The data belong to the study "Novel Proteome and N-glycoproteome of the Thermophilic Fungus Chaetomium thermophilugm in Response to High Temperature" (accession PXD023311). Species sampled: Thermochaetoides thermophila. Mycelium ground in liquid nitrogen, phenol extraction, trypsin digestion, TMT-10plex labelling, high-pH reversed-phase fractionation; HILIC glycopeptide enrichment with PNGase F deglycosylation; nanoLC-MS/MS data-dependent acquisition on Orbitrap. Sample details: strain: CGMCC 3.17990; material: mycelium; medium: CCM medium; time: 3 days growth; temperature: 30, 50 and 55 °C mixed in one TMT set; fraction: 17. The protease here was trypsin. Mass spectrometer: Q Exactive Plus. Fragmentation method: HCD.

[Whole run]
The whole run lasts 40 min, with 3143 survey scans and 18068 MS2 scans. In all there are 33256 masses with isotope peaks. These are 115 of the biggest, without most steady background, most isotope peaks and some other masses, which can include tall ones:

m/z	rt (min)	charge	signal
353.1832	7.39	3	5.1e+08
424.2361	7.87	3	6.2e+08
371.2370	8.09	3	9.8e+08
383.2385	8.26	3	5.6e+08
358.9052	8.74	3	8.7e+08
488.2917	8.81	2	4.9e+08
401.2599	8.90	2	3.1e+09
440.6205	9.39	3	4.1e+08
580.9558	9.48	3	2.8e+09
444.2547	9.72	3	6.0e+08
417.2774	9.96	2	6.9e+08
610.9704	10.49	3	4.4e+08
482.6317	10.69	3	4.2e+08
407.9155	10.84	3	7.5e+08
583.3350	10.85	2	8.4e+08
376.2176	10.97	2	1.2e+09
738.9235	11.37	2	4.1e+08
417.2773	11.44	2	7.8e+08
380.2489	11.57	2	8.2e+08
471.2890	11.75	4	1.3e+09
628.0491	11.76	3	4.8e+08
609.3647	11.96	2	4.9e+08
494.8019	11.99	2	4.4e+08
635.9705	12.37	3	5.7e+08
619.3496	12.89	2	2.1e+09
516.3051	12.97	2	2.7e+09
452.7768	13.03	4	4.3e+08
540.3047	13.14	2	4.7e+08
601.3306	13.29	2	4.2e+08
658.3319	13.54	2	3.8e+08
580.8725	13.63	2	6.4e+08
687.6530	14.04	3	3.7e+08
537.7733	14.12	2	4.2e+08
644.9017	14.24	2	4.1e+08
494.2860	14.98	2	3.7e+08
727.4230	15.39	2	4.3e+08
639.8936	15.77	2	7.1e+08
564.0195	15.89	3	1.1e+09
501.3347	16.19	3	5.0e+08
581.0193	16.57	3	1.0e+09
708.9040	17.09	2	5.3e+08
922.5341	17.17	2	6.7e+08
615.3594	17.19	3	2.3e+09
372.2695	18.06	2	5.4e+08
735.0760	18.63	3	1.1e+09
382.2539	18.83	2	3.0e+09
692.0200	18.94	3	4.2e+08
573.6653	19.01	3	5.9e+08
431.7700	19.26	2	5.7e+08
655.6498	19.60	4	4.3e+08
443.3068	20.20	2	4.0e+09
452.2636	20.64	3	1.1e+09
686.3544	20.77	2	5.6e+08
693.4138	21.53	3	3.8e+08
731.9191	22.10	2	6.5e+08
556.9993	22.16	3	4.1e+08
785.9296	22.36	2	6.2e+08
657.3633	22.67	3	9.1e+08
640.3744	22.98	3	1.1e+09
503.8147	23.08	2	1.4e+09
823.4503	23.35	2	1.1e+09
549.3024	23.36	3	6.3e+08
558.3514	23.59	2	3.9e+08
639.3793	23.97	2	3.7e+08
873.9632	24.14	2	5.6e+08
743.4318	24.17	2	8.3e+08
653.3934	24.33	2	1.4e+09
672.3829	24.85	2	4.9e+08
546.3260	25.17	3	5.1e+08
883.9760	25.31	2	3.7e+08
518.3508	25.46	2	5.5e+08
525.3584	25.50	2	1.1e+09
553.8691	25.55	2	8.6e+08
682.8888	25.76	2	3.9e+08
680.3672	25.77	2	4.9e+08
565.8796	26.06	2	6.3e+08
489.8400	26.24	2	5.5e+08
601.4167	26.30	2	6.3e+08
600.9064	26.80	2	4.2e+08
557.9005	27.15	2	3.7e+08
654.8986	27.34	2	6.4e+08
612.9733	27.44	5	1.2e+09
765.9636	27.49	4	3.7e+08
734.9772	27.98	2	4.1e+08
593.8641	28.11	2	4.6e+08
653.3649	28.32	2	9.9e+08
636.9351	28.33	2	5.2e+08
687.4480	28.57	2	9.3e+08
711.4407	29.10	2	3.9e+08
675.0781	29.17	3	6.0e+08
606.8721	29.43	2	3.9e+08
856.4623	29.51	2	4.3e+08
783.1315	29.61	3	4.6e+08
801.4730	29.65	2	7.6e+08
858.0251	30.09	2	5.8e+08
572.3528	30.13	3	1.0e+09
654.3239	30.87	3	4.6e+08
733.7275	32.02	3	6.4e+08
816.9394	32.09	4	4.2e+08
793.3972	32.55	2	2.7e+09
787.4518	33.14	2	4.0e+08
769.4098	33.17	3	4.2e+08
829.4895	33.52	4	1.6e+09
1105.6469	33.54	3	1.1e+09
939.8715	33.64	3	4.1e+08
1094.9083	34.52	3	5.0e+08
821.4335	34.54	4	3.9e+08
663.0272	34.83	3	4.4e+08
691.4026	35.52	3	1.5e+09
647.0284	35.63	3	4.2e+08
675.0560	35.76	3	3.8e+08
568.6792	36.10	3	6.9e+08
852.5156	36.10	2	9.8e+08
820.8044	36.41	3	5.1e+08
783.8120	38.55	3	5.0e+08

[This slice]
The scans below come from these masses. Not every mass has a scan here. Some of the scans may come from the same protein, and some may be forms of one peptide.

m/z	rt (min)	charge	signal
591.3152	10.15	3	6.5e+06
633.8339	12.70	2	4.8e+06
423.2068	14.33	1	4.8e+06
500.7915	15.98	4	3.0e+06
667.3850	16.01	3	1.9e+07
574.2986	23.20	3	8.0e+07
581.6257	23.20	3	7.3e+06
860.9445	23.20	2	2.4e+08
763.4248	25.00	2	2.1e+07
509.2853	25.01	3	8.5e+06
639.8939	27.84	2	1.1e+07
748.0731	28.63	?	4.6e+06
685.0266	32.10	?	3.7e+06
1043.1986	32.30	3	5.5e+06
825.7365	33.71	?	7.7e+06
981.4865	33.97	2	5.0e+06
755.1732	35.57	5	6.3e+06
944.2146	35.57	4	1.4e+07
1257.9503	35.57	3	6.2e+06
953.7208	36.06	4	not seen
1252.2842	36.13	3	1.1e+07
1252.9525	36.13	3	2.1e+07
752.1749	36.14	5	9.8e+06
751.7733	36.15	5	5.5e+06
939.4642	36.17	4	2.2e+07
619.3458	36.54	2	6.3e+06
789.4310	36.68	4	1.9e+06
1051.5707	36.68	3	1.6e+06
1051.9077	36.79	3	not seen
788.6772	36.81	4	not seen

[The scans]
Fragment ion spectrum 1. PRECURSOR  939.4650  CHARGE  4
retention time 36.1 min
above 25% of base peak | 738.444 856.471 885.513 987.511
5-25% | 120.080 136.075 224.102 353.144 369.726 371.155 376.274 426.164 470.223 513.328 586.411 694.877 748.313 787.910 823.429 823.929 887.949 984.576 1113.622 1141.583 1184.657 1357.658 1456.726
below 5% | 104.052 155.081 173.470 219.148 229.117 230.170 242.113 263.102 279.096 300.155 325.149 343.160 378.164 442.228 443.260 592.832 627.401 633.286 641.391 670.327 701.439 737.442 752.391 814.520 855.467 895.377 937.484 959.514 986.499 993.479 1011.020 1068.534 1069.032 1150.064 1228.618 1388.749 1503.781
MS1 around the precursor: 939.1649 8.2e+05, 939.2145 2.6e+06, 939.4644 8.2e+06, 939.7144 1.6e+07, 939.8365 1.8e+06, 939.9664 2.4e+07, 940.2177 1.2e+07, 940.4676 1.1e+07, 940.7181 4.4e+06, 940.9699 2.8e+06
Assignment: [TMT6plex]-LGLGGGGDMPGSEVYDFVEAADGFAEVFPQHK[TMT6plex]
Estimated confidence: very strong
Source protein: Plasma membrane ATPase (CTHT_0008510, G0S027, Chaetomium thermophilum)
Fragment ions:
104.052	M immonium
120.080	F immonium
136.075	Y immonium
155.081	internal PG
224.102	internal PGS-H2O
229.117	internal EV
230.170	tag ion
242.113	internal PGS
263.102	internal DF
279.096	internal YD
300.155	internal VEA
369.726	y4^2
371.155	internal PGSE
376.274	y1
378.164	internal VYD
426.164	internal YDF
443.260	y5^2
470.223	internal PGSEV
592.832	y8^2
627.401	b5
633.286	internal PGSEVY
641.391	y3
694.877	y10^2
738.444	y4
752.391	y11^2
787.910	y12^2
823.429	y13^2
823.929	y13^2 iso1
856.471	b8
885.513	y5
887.949	y14^2
937.484	y15^2
959.514	a9
984.576	y6
987.511	b9
1011.020	y16^2
1068.534	y17^2
1069.032	y17^2 iso1
1113.622	y7
1141.583	b11
1150.064	y18^2
1184.657	y8
1228.618	b12
1357.658	b13
1388.749	y10
1456.726	b14
1503.781	y11

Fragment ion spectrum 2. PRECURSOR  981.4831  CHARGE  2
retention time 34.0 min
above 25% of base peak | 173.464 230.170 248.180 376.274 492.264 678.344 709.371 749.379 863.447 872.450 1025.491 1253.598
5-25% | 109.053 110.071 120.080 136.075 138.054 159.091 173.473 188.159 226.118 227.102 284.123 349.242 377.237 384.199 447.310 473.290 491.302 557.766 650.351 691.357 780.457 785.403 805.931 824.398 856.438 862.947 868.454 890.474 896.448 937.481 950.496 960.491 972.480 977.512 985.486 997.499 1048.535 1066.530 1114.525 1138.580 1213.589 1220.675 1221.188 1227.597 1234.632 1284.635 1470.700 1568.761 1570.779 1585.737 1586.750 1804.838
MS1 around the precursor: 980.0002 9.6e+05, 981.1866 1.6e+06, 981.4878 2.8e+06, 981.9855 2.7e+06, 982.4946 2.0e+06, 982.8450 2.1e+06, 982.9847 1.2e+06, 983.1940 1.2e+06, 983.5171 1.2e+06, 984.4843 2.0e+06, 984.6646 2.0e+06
Assignment: [TMT6plex]-FDWAFEIDK[TMT6plex]DW[Dioxidation]
Estimated confidence: strong
Source protein: Rho GDP-dissociation inhibitor-like protein (CTHT_0036910, G0S7N0, Chaetomium thermophilum)
Fragment ions:
120.080	F immonium
159.091	W immonium
230.170	tag ion
349.242	a1
377.237	b1
473.290	internal DK[TMT6plex]
492.264	b2
650.351	a3
678.344	b3
691.357	y3-H2O
709.371	y3
749.379	b4
805.931	b9^2
824.398	y4
863.447	b10^2
868.454	a5
896.448	b5
937.481	y5
972.480	p-H2O^2
997.499	a6
1025.491	b6
1066.530	y6
1138.580	b7
1213.589	y7
1253.598	b8
1284.635	y8
1470.700	y9
1585.737	y10
1586.750	y10 iso1

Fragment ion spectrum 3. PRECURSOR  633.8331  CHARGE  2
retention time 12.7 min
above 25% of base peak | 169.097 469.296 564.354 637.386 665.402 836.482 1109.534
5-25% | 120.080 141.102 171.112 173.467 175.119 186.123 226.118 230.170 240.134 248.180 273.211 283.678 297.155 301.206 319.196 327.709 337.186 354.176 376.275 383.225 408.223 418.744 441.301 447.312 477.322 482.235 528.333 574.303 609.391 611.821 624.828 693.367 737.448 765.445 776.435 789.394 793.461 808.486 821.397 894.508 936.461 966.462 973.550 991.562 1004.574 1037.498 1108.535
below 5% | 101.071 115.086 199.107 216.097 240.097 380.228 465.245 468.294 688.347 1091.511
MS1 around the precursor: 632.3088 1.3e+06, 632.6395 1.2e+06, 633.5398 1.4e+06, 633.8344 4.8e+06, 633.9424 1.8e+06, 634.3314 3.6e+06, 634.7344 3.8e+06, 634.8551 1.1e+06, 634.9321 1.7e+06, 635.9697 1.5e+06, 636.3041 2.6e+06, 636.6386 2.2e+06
Assignment: [TMT6plex]-ATGDNTFVGR
Estimated confidence: moderate
Source protein: Plasma membrane ATPase (CTHT_0008510, G0S027, Chaetomium thermophilum), if the peptide is right
Fragment ions:
120.080	F immonium
175.119	y1
230.170	tag ion
273.211	a1
301.206	b1
574.303	b4
624.828	p-H2O^2
688.347	b5
693.367	y6
789.394	b6
936.461	b7
966.462	y9

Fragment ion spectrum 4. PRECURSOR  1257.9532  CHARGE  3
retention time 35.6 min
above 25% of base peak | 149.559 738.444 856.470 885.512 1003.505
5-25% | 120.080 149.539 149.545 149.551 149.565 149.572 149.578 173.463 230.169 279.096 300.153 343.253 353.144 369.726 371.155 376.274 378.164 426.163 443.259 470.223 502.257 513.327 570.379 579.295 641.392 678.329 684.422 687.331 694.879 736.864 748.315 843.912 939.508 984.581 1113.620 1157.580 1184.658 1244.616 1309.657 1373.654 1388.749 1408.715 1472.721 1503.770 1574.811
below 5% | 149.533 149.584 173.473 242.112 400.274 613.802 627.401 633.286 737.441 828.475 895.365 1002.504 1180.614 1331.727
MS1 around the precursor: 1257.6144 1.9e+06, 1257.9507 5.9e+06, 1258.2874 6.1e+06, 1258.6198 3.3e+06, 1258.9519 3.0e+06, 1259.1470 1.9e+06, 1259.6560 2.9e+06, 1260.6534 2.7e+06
Assignment: [TMT6plex]-LGLGGGGDM[Oxidation]PGSEVYDFVEAADGFAEVFPQHK[TMT6plex] isolated at M+1
Estimated confidence: very strong
Source protein: Plasma membrane ATPase (CTHT_0008510, G0S027, Chaetomium thermophilum)
Fragment ions:
120.080	F immonium
230.169	tag ion
242.112	internal PGS
279.096	internal YD
300.153	internal VEA
343.253	b1
369.726	y4^2
371.155	internal PGSE
376.274	y1
378.164	internal VYD
400.274	b2
426.163	internal YDF
443.259	y5^2
470.223	internal PGSEV
570.379	b4
627.401	b5
633.286	internal PGSEVY
641.392	y3
684.422	b6
694.879	y10^2
738.444	y4
828.475	a8
856.470	b8
885.512	y5
939.508	b9-CH4SO
984.581	y6
1002.504	y16-NH3^2
1003.505	b9
1113.620	y7
1157.580	b11
1180.614	b12-CH4SO
1184.658	y8
1244.616	b12
1309.657	b13-CH4SO
1331.727	y9
1373.654	b13
1388.749	y10
1408.715	b14-CH4SO
1472.721	b14
1503.770	y11
1574.811	y12

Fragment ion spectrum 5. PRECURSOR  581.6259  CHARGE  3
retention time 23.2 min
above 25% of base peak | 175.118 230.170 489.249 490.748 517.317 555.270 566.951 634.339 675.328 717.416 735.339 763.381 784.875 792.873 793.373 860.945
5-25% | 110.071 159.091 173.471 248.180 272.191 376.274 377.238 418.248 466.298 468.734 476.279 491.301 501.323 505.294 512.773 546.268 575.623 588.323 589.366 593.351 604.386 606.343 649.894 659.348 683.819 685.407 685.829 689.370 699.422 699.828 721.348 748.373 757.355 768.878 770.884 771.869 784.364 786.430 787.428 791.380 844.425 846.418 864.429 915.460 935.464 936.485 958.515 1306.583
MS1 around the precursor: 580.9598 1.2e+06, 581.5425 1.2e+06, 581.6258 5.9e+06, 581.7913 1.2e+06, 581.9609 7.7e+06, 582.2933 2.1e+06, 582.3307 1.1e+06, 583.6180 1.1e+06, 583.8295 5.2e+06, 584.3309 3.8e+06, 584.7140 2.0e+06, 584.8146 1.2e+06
Assignment: no confident match

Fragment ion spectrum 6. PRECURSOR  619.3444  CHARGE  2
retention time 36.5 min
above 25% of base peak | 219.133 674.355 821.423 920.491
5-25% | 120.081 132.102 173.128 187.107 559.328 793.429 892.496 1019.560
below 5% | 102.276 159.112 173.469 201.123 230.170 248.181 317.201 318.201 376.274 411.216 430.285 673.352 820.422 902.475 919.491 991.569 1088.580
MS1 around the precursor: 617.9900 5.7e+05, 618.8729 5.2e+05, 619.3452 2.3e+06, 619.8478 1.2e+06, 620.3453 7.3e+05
Assignment: [TMT6plex]-SLEDFVVSL
Estimated confidence: very strong
Source protein: Plasma membrane ATPase (CTHT_0008510, G0S027, Chaetomium thermophilum)
Fragment ions:
120.081	F immonium
132.102	y1
159.112	internal VS-CO
187.107	internal VS
201.123	y2-H2O
219.133	y2
230.170	tag ion
317.201	b1
318.201	y3
430.285	b2
559.328	b3
674.355	b4
793.429	a5
821.423	b5
892.496	a6
902.475	b6-H2O
920.491	b6
991.569	a7
1019.560	b7
1088.580	b8-H2O

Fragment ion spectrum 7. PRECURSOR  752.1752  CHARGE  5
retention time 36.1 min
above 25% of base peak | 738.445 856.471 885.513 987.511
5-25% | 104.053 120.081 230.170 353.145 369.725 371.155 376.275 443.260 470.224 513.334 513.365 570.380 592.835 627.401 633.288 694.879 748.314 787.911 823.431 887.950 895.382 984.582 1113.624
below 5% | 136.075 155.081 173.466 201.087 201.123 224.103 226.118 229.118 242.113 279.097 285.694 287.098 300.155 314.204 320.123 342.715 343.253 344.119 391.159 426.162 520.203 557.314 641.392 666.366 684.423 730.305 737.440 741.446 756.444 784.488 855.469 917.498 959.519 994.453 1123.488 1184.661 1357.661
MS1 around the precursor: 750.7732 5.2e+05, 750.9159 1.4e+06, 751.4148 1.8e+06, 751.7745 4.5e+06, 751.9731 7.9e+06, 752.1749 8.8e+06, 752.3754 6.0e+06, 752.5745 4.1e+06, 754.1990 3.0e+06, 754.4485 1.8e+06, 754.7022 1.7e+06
Assignment: [TMT6plex]-LGLGGGGDMPGSEVYDFVEAADGFAEVFPQHK[TMT6plex] isolated at M+2
Estimated confidence: very strong
Source protein: Plasma membrane ATPase (CTHT_0008510, G0S027, Chaetomium thermophilum)
Fragment ions:
104.053	M immonium
120.081	F immonium
136.075	Y immonium
155.081	internal PG
201.087	internal EA
201.123	internal EV-CO
224.103	internal PGS-H2O
226.118	internal PQ
229.118	internal EV
230.170	tag ion
242.113	internal PGS
279.097	internal YD
287.098	internal GGGD
300.155	internal VEA
320.123	internal DGF
343.253	b1
369.725	y4^2
371.155	internal PGSE
376.275	y1
391.159	internal ADGF
426.162	internal YDF
443.260	y5^2
470.224	internal PGSEV
513.334	y2
557.314	y7^2
570.380	b4
592.835	y8^2
627.401	b5
633.288	internal PGSEVY
641.392	y3
666.366	y9^2
684.423	b6
694.879	y10^2
738.445	y4
741.446	b7
787.911	y12^2
823.431	y13^2
856.471	b8
885.513	y5
887.950	y14^2
959.519	a9
984.582	y6
987.511	b9
1113.624	y7
1184.661	y8
1357.661	b13

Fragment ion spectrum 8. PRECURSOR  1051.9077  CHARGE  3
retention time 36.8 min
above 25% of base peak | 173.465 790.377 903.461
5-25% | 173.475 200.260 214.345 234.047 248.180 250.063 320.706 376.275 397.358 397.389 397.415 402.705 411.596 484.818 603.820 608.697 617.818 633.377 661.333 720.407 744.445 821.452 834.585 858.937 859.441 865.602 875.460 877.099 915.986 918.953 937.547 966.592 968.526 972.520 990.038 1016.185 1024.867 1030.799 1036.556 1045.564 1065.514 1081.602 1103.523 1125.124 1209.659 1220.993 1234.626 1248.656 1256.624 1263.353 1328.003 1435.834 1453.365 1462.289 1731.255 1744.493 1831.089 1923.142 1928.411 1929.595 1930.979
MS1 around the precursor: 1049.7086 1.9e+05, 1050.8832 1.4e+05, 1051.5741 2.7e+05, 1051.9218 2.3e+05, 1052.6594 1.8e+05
Assignment: [TMT6plex]-SDTQEIPPHSPIGQLIQLFTSAGEK[TMT6plex] isolated at M+2
Estimated confidence: strong
Source protein: Methyltransferase-like protein (CTHT_0004580, G0RXX0, Chaetomium thermophilum)
Fragment ions:
376.275	y1
617.818	b9^2
633.377	y4
661.333	b4
720.407	y5
790.377	b5
821.452	y6
858.937	b14^2
859.441	b14^2 iso1
903.461	b6
968.526	y7
1045.564	p-NH3^3
1081.602	y8
1125.124	y19^2
1209.659	y9
1234.626	b9
1435.834	y11

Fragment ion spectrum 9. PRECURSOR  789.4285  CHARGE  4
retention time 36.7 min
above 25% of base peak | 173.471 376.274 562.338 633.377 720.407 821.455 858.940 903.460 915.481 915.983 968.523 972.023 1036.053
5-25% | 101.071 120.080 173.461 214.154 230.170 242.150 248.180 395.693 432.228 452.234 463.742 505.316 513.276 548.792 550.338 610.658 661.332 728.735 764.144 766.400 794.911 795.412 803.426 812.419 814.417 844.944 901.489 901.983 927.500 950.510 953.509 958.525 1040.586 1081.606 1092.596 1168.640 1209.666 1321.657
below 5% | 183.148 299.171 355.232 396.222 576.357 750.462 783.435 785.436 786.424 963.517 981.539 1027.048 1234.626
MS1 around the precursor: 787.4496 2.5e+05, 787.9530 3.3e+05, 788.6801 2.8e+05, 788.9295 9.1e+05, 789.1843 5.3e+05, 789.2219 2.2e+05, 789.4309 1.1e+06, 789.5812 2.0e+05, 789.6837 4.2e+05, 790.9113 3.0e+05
Assignment: [TMT6plex]-SDTQEIPPHSPIGQLIQLFTSAGEK[TMT6plex] isolated at M+3
Estimated confidence: very strong
Source protein: Methyltransferase-like protein (CTHT_0004580, G0RXX0, Chaetomium thermophilum)
Fragment ions:
101.071	Q immonium
120.080	F immonium
214.154	internal QL-CO
230.170	tag ion
242.150	internal QL
299.171	internal IGQ
355.232	internal QLI
376.274	y1
396.222	internal PIGQ
432.228	b2
505.316	y2
562.338	y3
633.377	y4
661.332	b4
720.407	y5
766.400	b12^2
794.911	b13^2
795.412	b13^2 iso1
821.455	y6
858.940	b14^2
903.460	b6
915.481	b15^2
915.983	b15^2 iso1
950.510	y7-H2O
963.517	b16-NH3^2
968.523	y7
972.023	b16^2
1027.048	b17-H2O^2
1036.053	b17^2
1081.606	y8
1092.596	b18^2
1209.666	y9
1234.626	b9
1321.657	b10

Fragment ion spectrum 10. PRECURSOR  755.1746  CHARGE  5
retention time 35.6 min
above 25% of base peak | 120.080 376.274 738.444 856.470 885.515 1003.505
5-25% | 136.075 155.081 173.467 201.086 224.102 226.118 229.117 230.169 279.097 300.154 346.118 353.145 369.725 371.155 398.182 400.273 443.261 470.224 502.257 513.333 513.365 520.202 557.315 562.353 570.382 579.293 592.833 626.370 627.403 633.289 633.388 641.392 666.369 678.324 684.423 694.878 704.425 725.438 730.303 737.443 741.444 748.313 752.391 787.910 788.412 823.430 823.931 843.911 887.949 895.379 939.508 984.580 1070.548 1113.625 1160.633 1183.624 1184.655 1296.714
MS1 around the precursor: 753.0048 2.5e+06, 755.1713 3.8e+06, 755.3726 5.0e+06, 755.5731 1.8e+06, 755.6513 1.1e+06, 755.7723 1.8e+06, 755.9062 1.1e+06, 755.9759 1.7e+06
Assignment: [TMT6plex]-LGLGGGGDM[Oxidation]PGSEVYDFVEAADGFAEVFPQHK[TMT6plex] isolated at M+1
Estimated confidence: very strong
Source protein: Plasma membrane ATPase (CTHT_0008510, G0S027, Chaetomium thermophilum)
Fragment ions:
120.080	F immonium
136.075	Y immonium
155.081	internal PG
201.086	internal EA
226.118	internal PQ
229.117	internal EV
230.169	tag ion
279.097	internal YD
300.154	internal VEA
369.725	y4^2
371.155	internal PGSE
376.274	y1
400.273	b2
443.261	y5^2
470.224	internal PGSEV
513.333	y2
557.315	y7^2
570.382	b4
592.833	y8^2
627.403	b5
633.289	internal PGSEVY
641.392	y3
666.369	y9^2
684.423	b6
694.878	y10^2
738.444	y4
741.444	b7
752.391	y11^2
787.910	y12^2
788.412	y12^2 iso1
823.430	y13^2
823.931	y13^2 iso1
856.470	b8
885.515	y5
887.949	y14^2
939.508	b9-CH4SO
984.580	y6
1003.505	b9
1113.625	y7
1184.655	y8

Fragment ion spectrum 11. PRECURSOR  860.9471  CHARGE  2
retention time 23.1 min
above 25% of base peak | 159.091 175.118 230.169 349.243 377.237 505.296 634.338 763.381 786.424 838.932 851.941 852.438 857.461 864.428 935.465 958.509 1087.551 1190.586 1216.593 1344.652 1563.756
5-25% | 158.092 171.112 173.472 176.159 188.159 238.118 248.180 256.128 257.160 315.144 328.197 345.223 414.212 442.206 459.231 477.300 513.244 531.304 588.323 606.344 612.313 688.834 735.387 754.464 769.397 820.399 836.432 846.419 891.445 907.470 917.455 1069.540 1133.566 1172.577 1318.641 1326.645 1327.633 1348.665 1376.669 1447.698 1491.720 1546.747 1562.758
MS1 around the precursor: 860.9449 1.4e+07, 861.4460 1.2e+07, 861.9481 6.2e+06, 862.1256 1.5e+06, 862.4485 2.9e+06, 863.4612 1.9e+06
Assignment: [TMT6plex]-FQEETAPTGWAVR
Estimated confidence: very strong
Source protein: Rho GDP-dissociation inhibitor-like protein (CTHT_0036910, G0S7N0, Chaetomium thermophilum)
Fragment ions:
158.092	y1-NH3
159.091	W immonium
171.112	internal AV
175.118	y1
230.169	tag ion
238.118	internal PTG-H2O
256.128	internal PTG
257.160	y2-NH3
315.144	internal GWA
328.197	y3-NH3
345.223	y3
349.243	a1
377.237	b1
414.212	internal GWAV
442.206	internal PTGW
477.300	a2
505.296	b2
513.244	internal PTGWA
531.304	y4
588.323	y5
606.344	a3
612.313	internal PTGWAV
634.338	b3
735.387	a4
763.381	b4
769.397	y7-NH3
786.424	y7
836.432	a5
846.419	b5-H2O
851.941	p-H2O^2
852.438	p-NH3^2
857.461	y8
864.428	b5
907.470	a6
917.455	b6-H2O
935.465	b6
958.509	y9
1069.540	y10-H2O
1087.551	y10
1133.566	b8
1172.577	b9-H2O
1190.586	b9
1216.593	y11
1326.645	y12-H2O
1327.633	y12-NH3
1344.652	y12
1348.665	a10
1376.669	b10
1447.698	b11

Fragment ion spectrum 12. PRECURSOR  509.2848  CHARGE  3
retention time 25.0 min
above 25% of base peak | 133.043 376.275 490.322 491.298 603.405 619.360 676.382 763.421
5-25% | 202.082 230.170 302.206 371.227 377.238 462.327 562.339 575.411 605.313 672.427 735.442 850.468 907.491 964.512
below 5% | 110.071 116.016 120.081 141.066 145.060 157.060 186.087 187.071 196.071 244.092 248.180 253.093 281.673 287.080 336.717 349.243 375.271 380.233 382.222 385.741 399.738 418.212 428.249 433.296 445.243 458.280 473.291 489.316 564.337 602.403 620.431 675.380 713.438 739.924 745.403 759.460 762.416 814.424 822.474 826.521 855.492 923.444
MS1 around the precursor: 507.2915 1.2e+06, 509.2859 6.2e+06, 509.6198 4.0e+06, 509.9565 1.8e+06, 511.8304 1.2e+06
Assignment: [TMT6plex]-FLLC[Carbamidomethyl]SGGADK[TMT6plex]
Estimated confidence: very strong
Source protein: AB hydrolase-1 domain-containing protein (CTHT_0066880, G0SGM6, Chaetomium thermophilum)
Fragment ions:
120.081	F immonium
133.043	C(cam) immonium
145.060	internal SG
186.087	internal GGA
187.071	internal AD
202.082	internal SGG
230.170	tag ion
244.092	internal GAD
281.673	y3^2
349.243	a1
376.275	y1
377.238	b1
462.327	a2
473.291	y2-H2O
490.322	b2
491.298	y2
562.339	y3
575.411	a3
603.405	b3
619.360	y4
676.382	y5
745.403	y6-H2O
763.421	y6
822.474	a5
850.468	b5
907.491	b6
923.444	y7
964.512	b7

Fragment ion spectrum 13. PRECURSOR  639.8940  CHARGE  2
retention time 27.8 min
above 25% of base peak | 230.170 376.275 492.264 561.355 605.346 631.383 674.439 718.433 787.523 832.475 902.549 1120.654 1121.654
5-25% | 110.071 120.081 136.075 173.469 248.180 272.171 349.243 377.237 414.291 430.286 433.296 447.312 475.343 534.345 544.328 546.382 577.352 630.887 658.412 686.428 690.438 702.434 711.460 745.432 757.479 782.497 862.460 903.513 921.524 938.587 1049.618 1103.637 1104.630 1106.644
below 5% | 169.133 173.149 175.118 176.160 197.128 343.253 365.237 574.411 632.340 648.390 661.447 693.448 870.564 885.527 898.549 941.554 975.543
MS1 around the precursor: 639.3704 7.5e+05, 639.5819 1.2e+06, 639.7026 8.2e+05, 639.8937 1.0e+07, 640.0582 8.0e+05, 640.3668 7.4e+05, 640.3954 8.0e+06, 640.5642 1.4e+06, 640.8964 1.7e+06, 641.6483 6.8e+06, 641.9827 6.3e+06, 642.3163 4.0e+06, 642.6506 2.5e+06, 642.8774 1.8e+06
Assignment: [TMT6plex]-FDLLNAK[TMT6plex]
Estimated confidence: very strong
Source protein: Nuclease-like protein (CTHT_0061690, G0SFD8, Chaetomium thermophilum)
Fragment ions:
120.081	F immonium
230.170	tag ion
349.243	a1
376.275	y1
377.237	b1
430.286	y2-NH3
447.312	y2
492.264	b2
544.328	y3-NH3
561.355	y3
577.352	a3
605.346	b3
630.887	p-H2O^2
631.383	p-NH3^2
674.439	y4
690.438	a4
718.433	b4
787.523	y5
832.475	b5
885.527	y6-NH3
902.549	y6
903.513	b6

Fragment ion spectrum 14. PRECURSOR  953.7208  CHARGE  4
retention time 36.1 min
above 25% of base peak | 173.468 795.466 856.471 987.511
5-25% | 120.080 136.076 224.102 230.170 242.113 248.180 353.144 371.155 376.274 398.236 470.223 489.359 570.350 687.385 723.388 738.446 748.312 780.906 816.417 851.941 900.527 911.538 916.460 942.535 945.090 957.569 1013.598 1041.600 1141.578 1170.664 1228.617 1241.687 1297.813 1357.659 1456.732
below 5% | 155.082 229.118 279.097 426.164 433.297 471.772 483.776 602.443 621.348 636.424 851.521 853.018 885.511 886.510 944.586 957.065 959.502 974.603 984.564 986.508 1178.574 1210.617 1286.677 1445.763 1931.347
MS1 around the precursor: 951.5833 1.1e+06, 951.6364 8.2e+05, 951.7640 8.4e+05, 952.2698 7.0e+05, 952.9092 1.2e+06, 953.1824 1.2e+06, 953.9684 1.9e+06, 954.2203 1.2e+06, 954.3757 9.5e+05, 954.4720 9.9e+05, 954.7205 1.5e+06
Against scan 1, this peptide measures about 57.02 Da heavier. The peaks in common include that scan's b8, b9, b11, b12, b13, b14 and y1. Shifted by that mass, divided by the ion's charge: scan 1's y4 to 795.466, y4^2 to 398.236, y5 to 942.535, y5^2 to 471.772, y6 to 1041.600.
Assignment: [TMT6plex]-LGLGGGGDMPGSEVYDFVEAADGFAEVFPQH[Carbamidomethyl]K[TMT6plex]
Estimated confidence: strong
Source protein: Plasma membrane ATPase (CTHT_0008510, G0S027, Chaetomium thermophilum)
Fragment ions:
120.080	F immonium
136.076	Y immonium
155.082	internal PG
224.102	internal PGS-H2O
229.118	internal EV
230.170	tag ion
242.113	internal PGS
279.097	internal YD
371.155	internal PGSE
376.274	y1
398.236	y4^2
426.164	internal YDF
470.223	internal PGSEV
471.772	y5^2
570.350	y2
621.348	y8^2
723.388	y10^2
780.906	y11^2
795.466	y4
816.417	y12^2
851.941	y13^2
856.471	b8
916.460	y14^2
942.535	y5
987.511	b9
1041.600	y6
1141.578	b11
1178.574	y18^2
1210.617	b12-H2O
1228.617	b12
1241.687	y8
1357.659	b13
1445.763	y10
1456.732	b14

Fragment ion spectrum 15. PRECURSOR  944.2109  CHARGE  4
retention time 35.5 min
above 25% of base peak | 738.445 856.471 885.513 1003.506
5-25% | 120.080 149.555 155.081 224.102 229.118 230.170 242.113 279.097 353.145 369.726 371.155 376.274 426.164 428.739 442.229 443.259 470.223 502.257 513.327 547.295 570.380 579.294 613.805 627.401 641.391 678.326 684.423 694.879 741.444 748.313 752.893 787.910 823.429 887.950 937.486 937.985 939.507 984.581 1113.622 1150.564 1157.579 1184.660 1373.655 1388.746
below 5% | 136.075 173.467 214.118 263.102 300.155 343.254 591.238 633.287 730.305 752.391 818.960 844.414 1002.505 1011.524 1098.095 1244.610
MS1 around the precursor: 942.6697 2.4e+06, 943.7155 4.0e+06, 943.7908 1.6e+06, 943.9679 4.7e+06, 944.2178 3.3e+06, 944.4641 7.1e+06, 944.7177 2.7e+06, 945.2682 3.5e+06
Assignment: [TMT6plex]-LGLGGGGDM[Oxidation]PGSEVYDFVEAADGFAEVFPQHK[TMT6plex] isolated at M+3
Estimated confidence: strong
Source protein: Plasma membrane ATPase (CTHT_0008510, G0S027, Chaetomium thermophilum)
Fragment ions:
120.080	F immonium
136.075	Y immonium
155.081	internal PG
224.102	internal PGS-H2O
229.118	internal EV
230.170	tag ion
242.113	internal PGS
263.102	internal DF
279.097	internal YD
300.155	internal VEA
343.254	b1
369.726	y4^2
371.155	internal PGSE
376.274	y1
426.164	internal YDF
443.259	y5^2
470.223	internal PGSEV
570.380	b4
627.401	b5
633.287	internal PGSEVY
641.391	y3
684.423	b6
694.879	y10^2
738.445	y4
741.444	b7
752.391	y11^2
752.893	y11^2 iso1
787.910	y12^2
823.429	y13^2
856.471	b8
885.513	y5
887.950	y14^2
937.486	y15^2
937.985	y15^2 iso1
939.507	b9-CH4SO
984.581	y6
1002.505	y16-NH3^2
1003.506	b9
1113.622	y7
1157.579	b11
1184.660	y8
1244.610	b12
1373.655	b13
1388.746	y10

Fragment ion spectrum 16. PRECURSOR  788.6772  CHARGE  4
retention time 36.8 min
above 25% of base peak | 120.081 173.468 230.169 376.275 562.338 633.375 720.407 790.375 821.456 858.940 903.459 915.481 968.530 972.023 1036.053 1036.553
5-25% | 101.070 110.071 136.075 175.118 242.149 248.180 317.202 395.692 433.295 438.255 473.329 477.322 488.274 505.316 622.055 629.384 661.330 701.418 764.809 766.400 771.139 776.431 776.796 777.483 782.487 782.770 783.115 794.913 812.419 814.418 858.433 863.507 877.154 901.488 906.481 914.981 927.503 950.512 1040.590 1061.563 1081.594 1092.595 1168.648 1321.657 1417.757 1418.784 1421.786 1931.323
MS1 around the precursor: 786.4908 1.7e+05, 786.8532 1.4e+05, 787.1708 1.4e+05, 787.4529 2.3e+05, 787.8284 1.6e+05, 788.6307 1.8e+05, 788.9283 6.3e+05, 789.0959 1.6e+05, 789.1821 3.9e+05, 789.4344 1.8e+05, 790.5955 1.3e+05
Assignment: [TMT6plex]-SDTQEIPPHSPIGQLIQLFTSAGEK[TMT6plex]
Estimated confidence: very strong
Source protein: Methyltransferase-like protein (CTHT_0004580, G0RXX0, Chaetomium thermophilum)
Fragment ions:
101.070	Q immonium
110.071	H immonium
120.081	F immonium
230.169	tag ion
242.149	internal QL
317.202	b1
376.275	y1
505.316	y2
562.338	y3
633.375	y4
661.330	b4
720.407	y5
766.400	b12^2
790.375	b5
794.913	b13^2
821.456	y6
858.940	b14^2
903.459	b6
906.481	b15-H2O^2
915.481	b15^2
950.512	y7-H2O
968.530	y7
972.023	b16^2
1036.053	b17^2
1036.553	b17^2 iso1
1092.595	b18^2
1321.657	b10

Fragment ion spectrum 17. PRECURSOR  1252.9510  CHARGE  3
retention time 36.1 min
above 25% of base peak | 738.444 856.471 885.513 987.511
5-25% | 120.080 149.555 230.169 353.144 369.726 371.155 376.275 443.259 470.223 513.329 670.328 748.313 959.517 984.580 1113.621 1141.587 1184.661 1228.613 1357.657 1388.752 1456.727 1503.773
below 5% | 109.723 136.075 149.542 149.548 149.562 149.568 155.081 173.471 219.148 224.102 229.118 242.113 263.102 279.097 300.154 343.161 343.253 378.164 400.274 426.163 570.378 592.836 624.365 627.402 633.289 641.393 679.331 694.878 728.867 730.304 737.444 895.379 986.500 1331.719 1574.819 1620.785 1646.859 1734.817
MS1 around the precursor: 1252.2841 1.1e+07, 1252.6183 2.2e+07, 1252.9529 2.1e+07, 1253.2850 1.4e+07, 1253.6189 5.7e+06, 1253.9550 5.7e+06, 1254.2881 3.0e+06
Assignment: [TMT6plex]-LGLGGGGDMPGSEVYDFVEAADGFAEVFPQHK[TMT6plex] isolated at M+2
Estimated confidence: very strong
Source protein: Plasma membrane ATPase (CTHT_0008510, G0S027, Chaetomium thermophilum)
Fragment ions:
120.080	F immonium
136.075	Y immonium
155.081	internal PG
224.102	internal PGS-H2O
229.118	internal EV
230.169	tag ion
242.113	internal PGS
263.102	internal DF
279.097	internal YD
300.154	internal VEA
343.253	b1
369.726	y4^2
371.155	internal PGSE
376.275	y1
378.164	internal VYD
400.274	b2
426.163	internal YDF
443.259	y5^2
470.223	internal PGSEV
513.329	y2
570.378	b4
592.836	y8^2
624.365	y3-NH3
627.402	b5
633.289	internal PGSEVY
641.393	y3
694.878	y10^2
738.444	y4
856.471	b8
885.513	y5
959.517	a9
984.580	y6
987.511	b9
1113.621	y7
1141.587	b11
1184.661	y8
1228.613	b12
1331.719	y9
1357.657	b13
1388.752	y10
1456.727	b14
1503.773	y11
1574.819	y12
1734.817	b16

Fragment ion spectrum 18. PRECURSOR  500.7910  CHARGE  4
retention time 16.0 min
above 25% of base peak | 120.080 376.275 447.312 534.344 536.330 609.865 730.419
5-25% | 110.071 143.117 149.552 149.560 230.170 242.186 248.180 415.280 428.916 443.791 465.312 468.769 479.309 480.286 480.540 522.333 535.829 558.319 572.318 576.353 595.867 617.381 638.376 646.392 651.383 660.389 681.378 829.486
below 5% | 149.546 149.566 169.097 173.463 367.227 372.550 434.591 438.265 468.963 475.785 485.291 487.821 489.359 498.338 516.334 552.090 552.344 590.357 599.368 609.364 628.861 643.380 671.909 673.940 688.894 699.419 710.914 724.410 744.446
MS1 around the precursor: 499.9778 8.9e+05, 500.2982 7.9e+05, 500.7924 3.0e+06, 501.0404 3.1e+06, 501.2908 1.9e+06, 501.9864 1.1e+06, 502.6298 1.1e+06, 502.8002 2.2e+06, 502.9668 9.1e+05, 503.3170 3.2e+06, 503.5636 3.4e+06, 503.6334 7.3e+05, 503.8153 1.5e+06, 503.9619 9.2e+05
Assignment: [TMT6plex]-IK[TMT6plex]EGANFTM[Oxidation]SAK[TMT6plex]
Estimated confidence: very strong
Source protein: Rho GDP-dissociation inhibitor-like protein (CTHT_0036910, G0S7N0, Chaetomium thermophilum)
Fragment ions:
120.080	F immonium
230.170	tag ion
376.275	y1
415.280	b3^2
443.791	b4^2
447.312	y2
479.309	b5^2
516.334	y3-H2O
534.344	y3
536.330	b6^2
609.865	b7^2
617.381	y4-CH4SO
651.383	b8-H2O^2
660.389	b8^2
681.378	y4

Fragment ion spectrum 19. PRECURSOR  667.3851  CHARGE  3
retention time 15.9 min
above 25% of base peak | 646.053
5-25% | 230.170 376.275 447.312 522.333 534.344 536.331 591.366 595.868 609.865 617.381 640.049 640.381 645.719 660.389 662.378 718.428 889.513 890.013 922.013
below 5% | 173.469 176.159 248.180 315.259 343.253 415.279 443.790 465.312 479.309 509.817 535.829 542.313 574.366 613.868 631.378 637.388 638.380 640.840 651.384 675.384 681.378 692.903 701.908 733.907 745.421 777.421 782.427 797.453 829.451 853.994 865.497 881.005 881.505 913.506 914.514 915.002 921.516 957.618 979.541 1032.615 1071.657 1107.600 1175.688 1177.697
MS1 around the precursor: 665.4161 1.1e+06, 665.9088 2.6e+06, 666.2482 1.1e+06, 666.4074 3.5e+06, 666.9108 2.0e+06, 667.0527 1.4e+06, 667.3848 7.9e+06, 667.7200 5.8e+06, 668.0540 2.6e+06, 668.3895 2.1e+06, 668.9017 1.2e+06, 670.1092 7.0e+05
The same neutral mass as scan 18, in a different charge state and at about the same time. The peaks in common include scan 18's b5^2, b6^2, b7^2, b8^2, y1, y2, y3 and y4.
Assignment: [TMT6plex]-IK[TMT6plex]EGANFTM[Oxidation]SAK[TMT6plex]
Estimated confidence: very strong
Source protein: Rho GDP-dissociation inhibitor-like protein (CTHT_0036910, G0S7N0, Chaetomium thermophilum)
Fragment ions:
230.170	tag ion
315.259	a1
343.253	b1
376.275	y1
415.279	b3^2
443.790	b4^2
447.312	y2
479.309	b5^2
534.344	y3
536.331	b6^2
609.865	b7^2
617.381	y4-CH4SO
646.053	p-CH4SO^3
651.384	b8-H2O^2
660.389	b8^2
681.378	y4
718.428	y5-CH4SO
733.907	b9^2
777.421	b10^2
782.427	y5
797.453	y11-CH4SO^2
829.451	y11^2
865.497	y6-CH4SO
957.618	b5
979.541	y7-CH4SO
1071.657	b6
1107.600	y9-CH4SO

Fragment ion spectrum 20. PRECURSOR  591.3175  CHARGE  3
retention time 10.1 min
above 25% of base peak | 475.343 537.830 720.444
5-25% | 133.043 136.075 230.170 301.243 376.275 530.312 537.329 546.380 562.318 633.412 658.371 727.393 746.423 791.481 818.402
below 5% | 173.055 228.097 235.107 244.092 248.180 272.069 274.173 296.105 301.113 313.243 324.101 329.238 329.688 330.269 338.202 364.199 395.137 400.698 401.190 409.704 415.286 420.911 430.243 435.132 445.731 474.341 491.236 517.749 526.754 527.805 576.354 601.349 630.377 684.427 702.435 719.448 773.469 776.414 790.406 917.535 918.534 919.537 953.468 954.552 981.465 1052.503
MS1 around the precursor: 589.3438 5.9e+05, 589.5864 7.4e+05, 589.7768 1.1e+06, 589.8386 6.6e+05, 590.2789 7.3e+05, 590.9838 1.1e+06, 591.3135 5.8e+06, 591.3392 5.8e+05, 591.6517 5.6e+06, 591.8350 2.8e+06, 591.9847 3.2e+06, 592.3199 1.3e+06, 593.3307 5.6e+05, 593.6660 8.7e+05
Assignment: K[TMT6plex]GDQC[Carbamidomethyl]YASSAVK[TMT6plex]
Estimated confidence: strong
Close rivals: [TMT6plex]-KGDQC[Carbamidomethyl]YASSAVK[TMT6plex] [very weak]
Source protein: Plasma membrane ATPase (CTHT_0008510, G0S027, Chaetomium thermophilum)
Fragment ions (top candidate):
133.043	C(cam) immonium
136.075	Y immonium
173.055	internal GD
230.170	tag ion
235.107	internal YA
244.092	internal DQ
296.105	internal C[Carbamidomethyl]Y-CO
301.113	internal GDQ
324.101	internal C[Carbamidomethyl]Y
329.688	b4^2
330.269	a1
376.275	y1
395.137	internal C[Carbamidomethyl]YA
400.698	b5-H2O^2
401.190	b5-NH3^2
409.704	b5^2
415.286	b2
475.343	y2
491.236	b6^2
517.749	b7-H2O^2
526.754	b7^2
530.312	b3
546.380	y3
630.377	a4
633.412	y4
658.371	b4
702.435	y5-H2O
720.444	y5
773.469	y6-H2O
790.406	a5
791.481	y6
818.402	b5
953.468	a6
954.552	y7
981.465	b6
1052.503	b7

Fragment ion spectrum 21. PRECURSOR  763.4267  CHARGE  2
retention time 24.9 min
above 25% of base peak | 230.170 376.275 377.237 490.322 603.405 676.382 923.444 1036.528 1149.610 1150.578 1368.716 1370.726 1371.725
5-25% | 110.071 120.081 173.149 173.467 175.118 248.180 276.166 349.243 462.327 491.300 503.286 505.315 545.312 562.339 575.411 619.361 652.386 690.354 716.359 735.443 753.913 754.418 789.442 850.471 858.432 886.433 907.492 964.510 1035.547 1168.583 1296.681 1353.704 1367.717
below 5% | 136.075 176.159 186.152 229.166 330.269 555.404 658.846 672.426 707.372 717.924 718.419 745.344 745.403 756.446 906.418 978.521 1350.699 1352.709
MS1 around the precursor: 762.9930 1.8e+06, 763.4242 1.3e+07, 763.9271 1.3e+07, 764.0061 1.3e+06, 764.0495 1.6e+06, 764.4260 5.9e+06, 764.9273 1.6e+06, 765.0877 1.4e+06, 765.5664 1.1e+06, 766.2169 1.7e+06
Same neutral mass as scan 12, at another charge and at about the same time. The peaks in common include that scan's b6, b7, y1, y2, y3, y4, y5 and y7.
Assignment: [TMT6plex]-FLLC[Carbamidomethyl]SGGADK[TMT6plex]
Estimated confidence: very strong
Source protein: AB hydrolase-1 domain-containing protein (CTHT_0066880, G0SGM6, Chaetomium thermophilum)
Fragment ions:
120.081	F immonium
230.170	tag ion
349.243	a1
376.275	y1
377.237	b1
462.327	a2
490.322	b2
491.300	y2
545.312	y3-NH3
562.339	y3
575.411	a3
603.405	b3
619.361	y4
676.382	y5
745.403	y6-H2O
754.418	p-H2O^2
850.471	b5
906.418	y7-NH3
907.492	b6
923.444	y7
964.510	b7
1035.547	b8
1036.528	y8
1149.610	y9
1150.578	b9

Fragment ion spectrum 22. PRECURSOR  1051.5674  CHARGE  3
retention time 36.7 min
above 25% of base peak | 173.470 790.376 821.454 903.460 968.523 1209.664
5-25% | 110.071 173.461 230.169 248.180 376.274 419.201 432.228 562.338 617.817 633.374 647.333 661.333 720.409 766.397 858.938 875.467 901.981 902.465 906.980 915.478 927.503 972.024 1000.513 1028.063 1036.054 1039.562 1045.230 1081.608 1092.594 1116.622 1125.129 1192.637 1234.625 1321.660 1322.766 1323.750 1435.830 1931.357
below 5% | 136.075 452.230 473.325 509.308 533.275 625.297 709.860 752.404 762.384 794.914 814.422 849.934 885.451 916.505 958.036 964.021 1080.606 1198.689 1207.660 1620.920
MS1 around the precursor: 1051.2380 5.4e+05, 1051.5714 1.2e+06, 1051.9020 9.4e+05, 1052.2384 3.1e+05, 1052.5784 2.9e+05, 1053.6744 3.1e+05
Assignment: [TMT6plex]-SDTQEIPPHSPIGQLIQLFTSAGEK[TMT6plex] isolated at M+1
Estimated confidence: very strong
Source protein: Methyltransferase-like protein (CTHT_0004580, G0RXX0, Chaetomium thermophilum)
Fragment ions:
110.071	H immonium
230.169	tag ion
376.274	y1
419.201	internal PPHS
432.228	b2
509.308	internal PIGQL
533.275	b3
562.338	y3
617.817	b9^2
633.374	y4
661.333	b4
709.860	b11^2
720.409	y5
762.384	a5
766.397	b12^2
790.376	b5
794.914	b13^2
821.454	y6
849.934	b14-H2O^2
858.938	b14^2
875.467	a6
885.451	b6-H2O
903.460	b6
915.478	b15^2
968.523	y7
972.024	b16^2
1000.513	b7
1028.063	y17^2
1036.054	b17^2
1045.230	p-H2O^3
1081.608	y8
1092.594	b18^2
1116.622	y19-NH3^2
1125.129	y19^2
1192.637	y9-NH3
1209.664	y9
1234.625	b9
1321.660	b10
1435.830	y11
1620.920	y13

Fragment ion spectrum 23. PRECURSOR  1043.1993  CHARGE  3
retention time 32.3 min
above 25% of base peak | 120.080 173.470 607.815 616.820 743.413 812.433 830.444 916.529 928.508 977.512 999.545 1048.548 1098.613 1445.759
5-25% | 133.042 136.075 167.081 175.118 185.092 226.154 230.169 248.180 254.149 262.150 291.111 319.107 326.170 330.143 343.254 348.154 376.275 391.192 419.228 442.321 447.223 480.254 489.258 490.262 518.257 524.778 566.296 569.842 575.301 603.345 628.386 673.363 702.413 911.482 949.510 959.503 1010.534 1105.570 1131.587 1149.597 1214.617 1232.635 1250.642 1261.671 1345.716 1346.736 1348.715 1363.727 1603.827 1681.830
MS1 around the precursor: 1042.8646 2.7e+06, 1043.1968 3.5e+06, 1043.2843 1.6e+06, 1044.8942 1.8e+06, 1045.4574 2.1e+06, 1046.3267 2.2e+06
Assignment: [TMT6plex]-IVGEDSFATTLC[Carbamidomethyl]GTPSYVAPEVIVESR isolated at M+1
Estimated confidence: very strong
Source protein: Uncharacterized protein (CTHT_0054330, G0SBP7, Chaetomium thermophilum)
Fragment ions:
120.080	F immonium
133.042	C(cam) immonium
136.075	Y immonium
167.081	internal PS-H2O
175.118	y1
185.092	internal PS
230.169	tag ion
262.150	y2
319.107	internal C[Carbamidomethyl]GT
326.170	internal PEV
330.143	internal PSY-H2O
343.254	b1
348.154	internal PSY
391.192	y3
442.321	b2
447.223	internal PSYV
490.262	y4
518.257	internal PSYVA
603.345	y5
628.386	b4
702.413	y6
743.413	b5
812.433	b6-H2O
830.444	b6
911.482	y8-NH3
928.508	y8
959.503	b7-H2O
977.512	b7
999.545	y9
1048.548	b8
1098.613	y10
1131.587	b9-H2O
1149.597	b9
1232.635	b10-H2O
1250.642	b10
1261.671	y11
1345.716	b11-H2O
1348.715	y12
1363.727	b11
1445.759	y13
1603.827	y15
1681.830	b14

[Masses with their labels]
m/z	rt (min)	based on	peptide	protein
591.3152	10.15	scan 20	K[TMT6plex]GDQC[Carbamidomethyl]YASSAVK[TMT6plex] (site uncertain)	Plasma membrane ATPase (G0S027)
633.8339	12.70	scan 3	[TMT6plex]-ATGDNTFVGR (uncertain)	Plasma membrane ATPase (G0S027), if the peptide is right
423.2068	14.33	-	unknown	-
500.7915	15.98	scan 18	[TMT6plex]-IK[TMT6plex]EGANFTM[Oxidation]SAK[TMT6plex]	Rho GDP-dissociation inhibitor-like protein (G0S7N0)
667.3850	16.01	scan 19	[TMT6plex]-IK[TMT6plex]EGANFTM[Oxidation]SAK[TMT6plex]	Rho GDP-dissociation inhibitor-like protein (G0S7N0)
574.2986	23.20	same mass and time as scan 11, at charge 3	[TMT6plex]-FQEETAPTGWAVR	Rho GDP-dissociation inhibitor-like protein (G0S7N0)
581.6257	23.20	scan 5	unknown	-
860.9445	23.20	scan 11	[TMT6plex]-FQEETAPTGWAVR	Rho GDP-dissociation inhibitor-like protein (G0S7N0)
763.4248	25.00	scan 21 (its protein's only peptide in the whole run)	[TMT6plex]-FLLC[Carbamidomethyl]SGGADK[TMT6plex]	AB hydrolase-1 domain-containing protein (G0SGM6) (rests on one peptide)
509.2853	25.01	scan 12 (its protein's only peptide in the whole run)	[TMT6plex]-FLLC[Carbamidomethyl]SGGADK[TMT6plex]	AB hydrolase-1 domain-containing protein (G0SGM6) (rests on one peptide)
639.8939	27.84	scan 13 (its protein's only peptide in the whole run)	[TMT6plex]-FDLLNAK[TMT6plex]	Nuclease-like protein (G0SFD8) (rests on one peptide)
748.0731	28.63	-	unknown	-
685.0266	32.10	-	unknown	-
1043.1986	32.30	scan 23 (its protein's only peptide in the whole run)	[TMT6plex]-IVGEDSFATTLC[Carbamidomethyl]GTPSYVAPEVIVESR isolated at M+1	Uncharacterized protein (G0SBP7) (rests on one peptide)
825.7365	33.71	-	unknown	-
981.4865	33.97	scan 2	[TMT6plex]-FDWAFEIDK[TMT6plex]DW[Dioxidation]	Rho GDP-dissociation inhibitor-like protein (G0S7N0)
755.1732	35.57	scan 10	[TMT6plex]-LGLGGGGDM[Oxidation]PGSEVYDFVEAADGFAEVFPQHK[TMT6plex] isolated at M+1	Plasma membrane ATPase (G0S027)
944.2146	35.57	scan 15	[TMT6plex]-LGLGGGGDM[Oxidation]PGSEVYDFVEAADGFAEVFPQHK[TMT6plex] isolated at M+3	Plasma membrane ATPase (G0S027)
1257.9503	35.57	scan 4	[TMT6plex]-LGLGGGGDM[Oxidation]PGSEVYDFVEAADGFAEVFPQHK[TMT6plex] isolated at M+1	Plasma membrane ATPase (G0S027)
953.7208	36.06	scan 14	[TMT6plex]-LGLGGGGDMPGSEVYDFVEAADGFAEVFPQH[Carbamidomethyl]K[TMT6plex]	Plasma membrane ATPase (G0S027)
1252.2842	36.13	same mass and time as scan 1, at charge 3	[TMT6plex]-LGLGGGGDMPGSEVYDFVEAADGFAEVFPQHK[TMT6plex]	Plasma membrane ATPase (G0S027)
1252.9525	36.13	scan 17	[TMT6plex]-LGLGGGGDMPGSEVYDFVEAADGFAEVFPQHK[TMT6plex] isolated at M+2	Plasma membrane ATPase (G0S027)
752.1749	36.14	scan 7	[TMT6plex]-LGLGGGGDMPGSEVYDFVEAADGFAEVFPQHK[TMT6plex] isolated at M+2	Plasma membrane ATPase (G0S027)
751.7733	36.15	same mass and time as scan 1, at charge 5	[TMT6plex]-LGLGGGGDMPGSEVYDFVEAADGFAEVFPQHK[TMT6plex]	Plasma membrane ATPase (G0S027)
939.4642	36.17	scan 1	[TMT6plex]-LGLGGGGDMPGSEVYDFVEAADGFAEVFPQHK[TMT6plex]	Plasma membrane ATPase (G0S027)
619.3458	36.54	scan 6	[TMT6plex]-SLEDFVVSL	Plasma membrane ATPase (G0S027)
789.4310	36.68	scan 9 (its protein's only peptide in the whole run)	[TMT6plex]-SDTQEIPPHSPIGQLIQLFTSAGEK[TMT6plex] isolated at M+3	Methyltransferase-like protein (G0RXX0) (rests on one peptide)
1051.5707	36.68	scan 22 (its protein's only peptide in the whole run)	[TMT6plex]-SDTQEIPPHSPIGQLIQLFTSAGEK[TMT6plex] isolated at M+1	Methyltransferase-like protein (G0RXX0) (rests on one peptide)
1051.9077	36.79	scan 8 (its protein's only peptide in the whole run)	[TMT6plex]-SDTQEIPPHSPIGQLIQLFTSAGEK[TMT6plex] isolated at M+2	Methyltransferase-like protein (G0RXX0) (rests on one peptide)
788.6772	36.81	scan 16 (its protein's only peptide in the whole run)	[TMT6plex]-SDTQEIPPHSPIGQLIQLFTSAGEK[TMT6plex]	Methyltransferase-like protein (G0RXX0) (rests on one peptide)

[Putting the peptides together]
- Scans 1, 4, 6, 7, 10, 14, 15, 17 and 20: 3 peptides of Plasma membrane ATPase (CTHT_0008510, G0S027, Chaetomium thermophilum). These scans cover residues 238-249, 581-612 and 898-906 of its 917 residues. Scan 3 may belong here too.
- Scans 2, 11, 18 and 19: 3 peptides of Rho GDP-dissociation inhibitor-like protein (CTHT_0036910, G0S7N0, Chaetomium thermophilum). These scans cover residues 122-133, 183-195 and 215-225 of its 225 residues.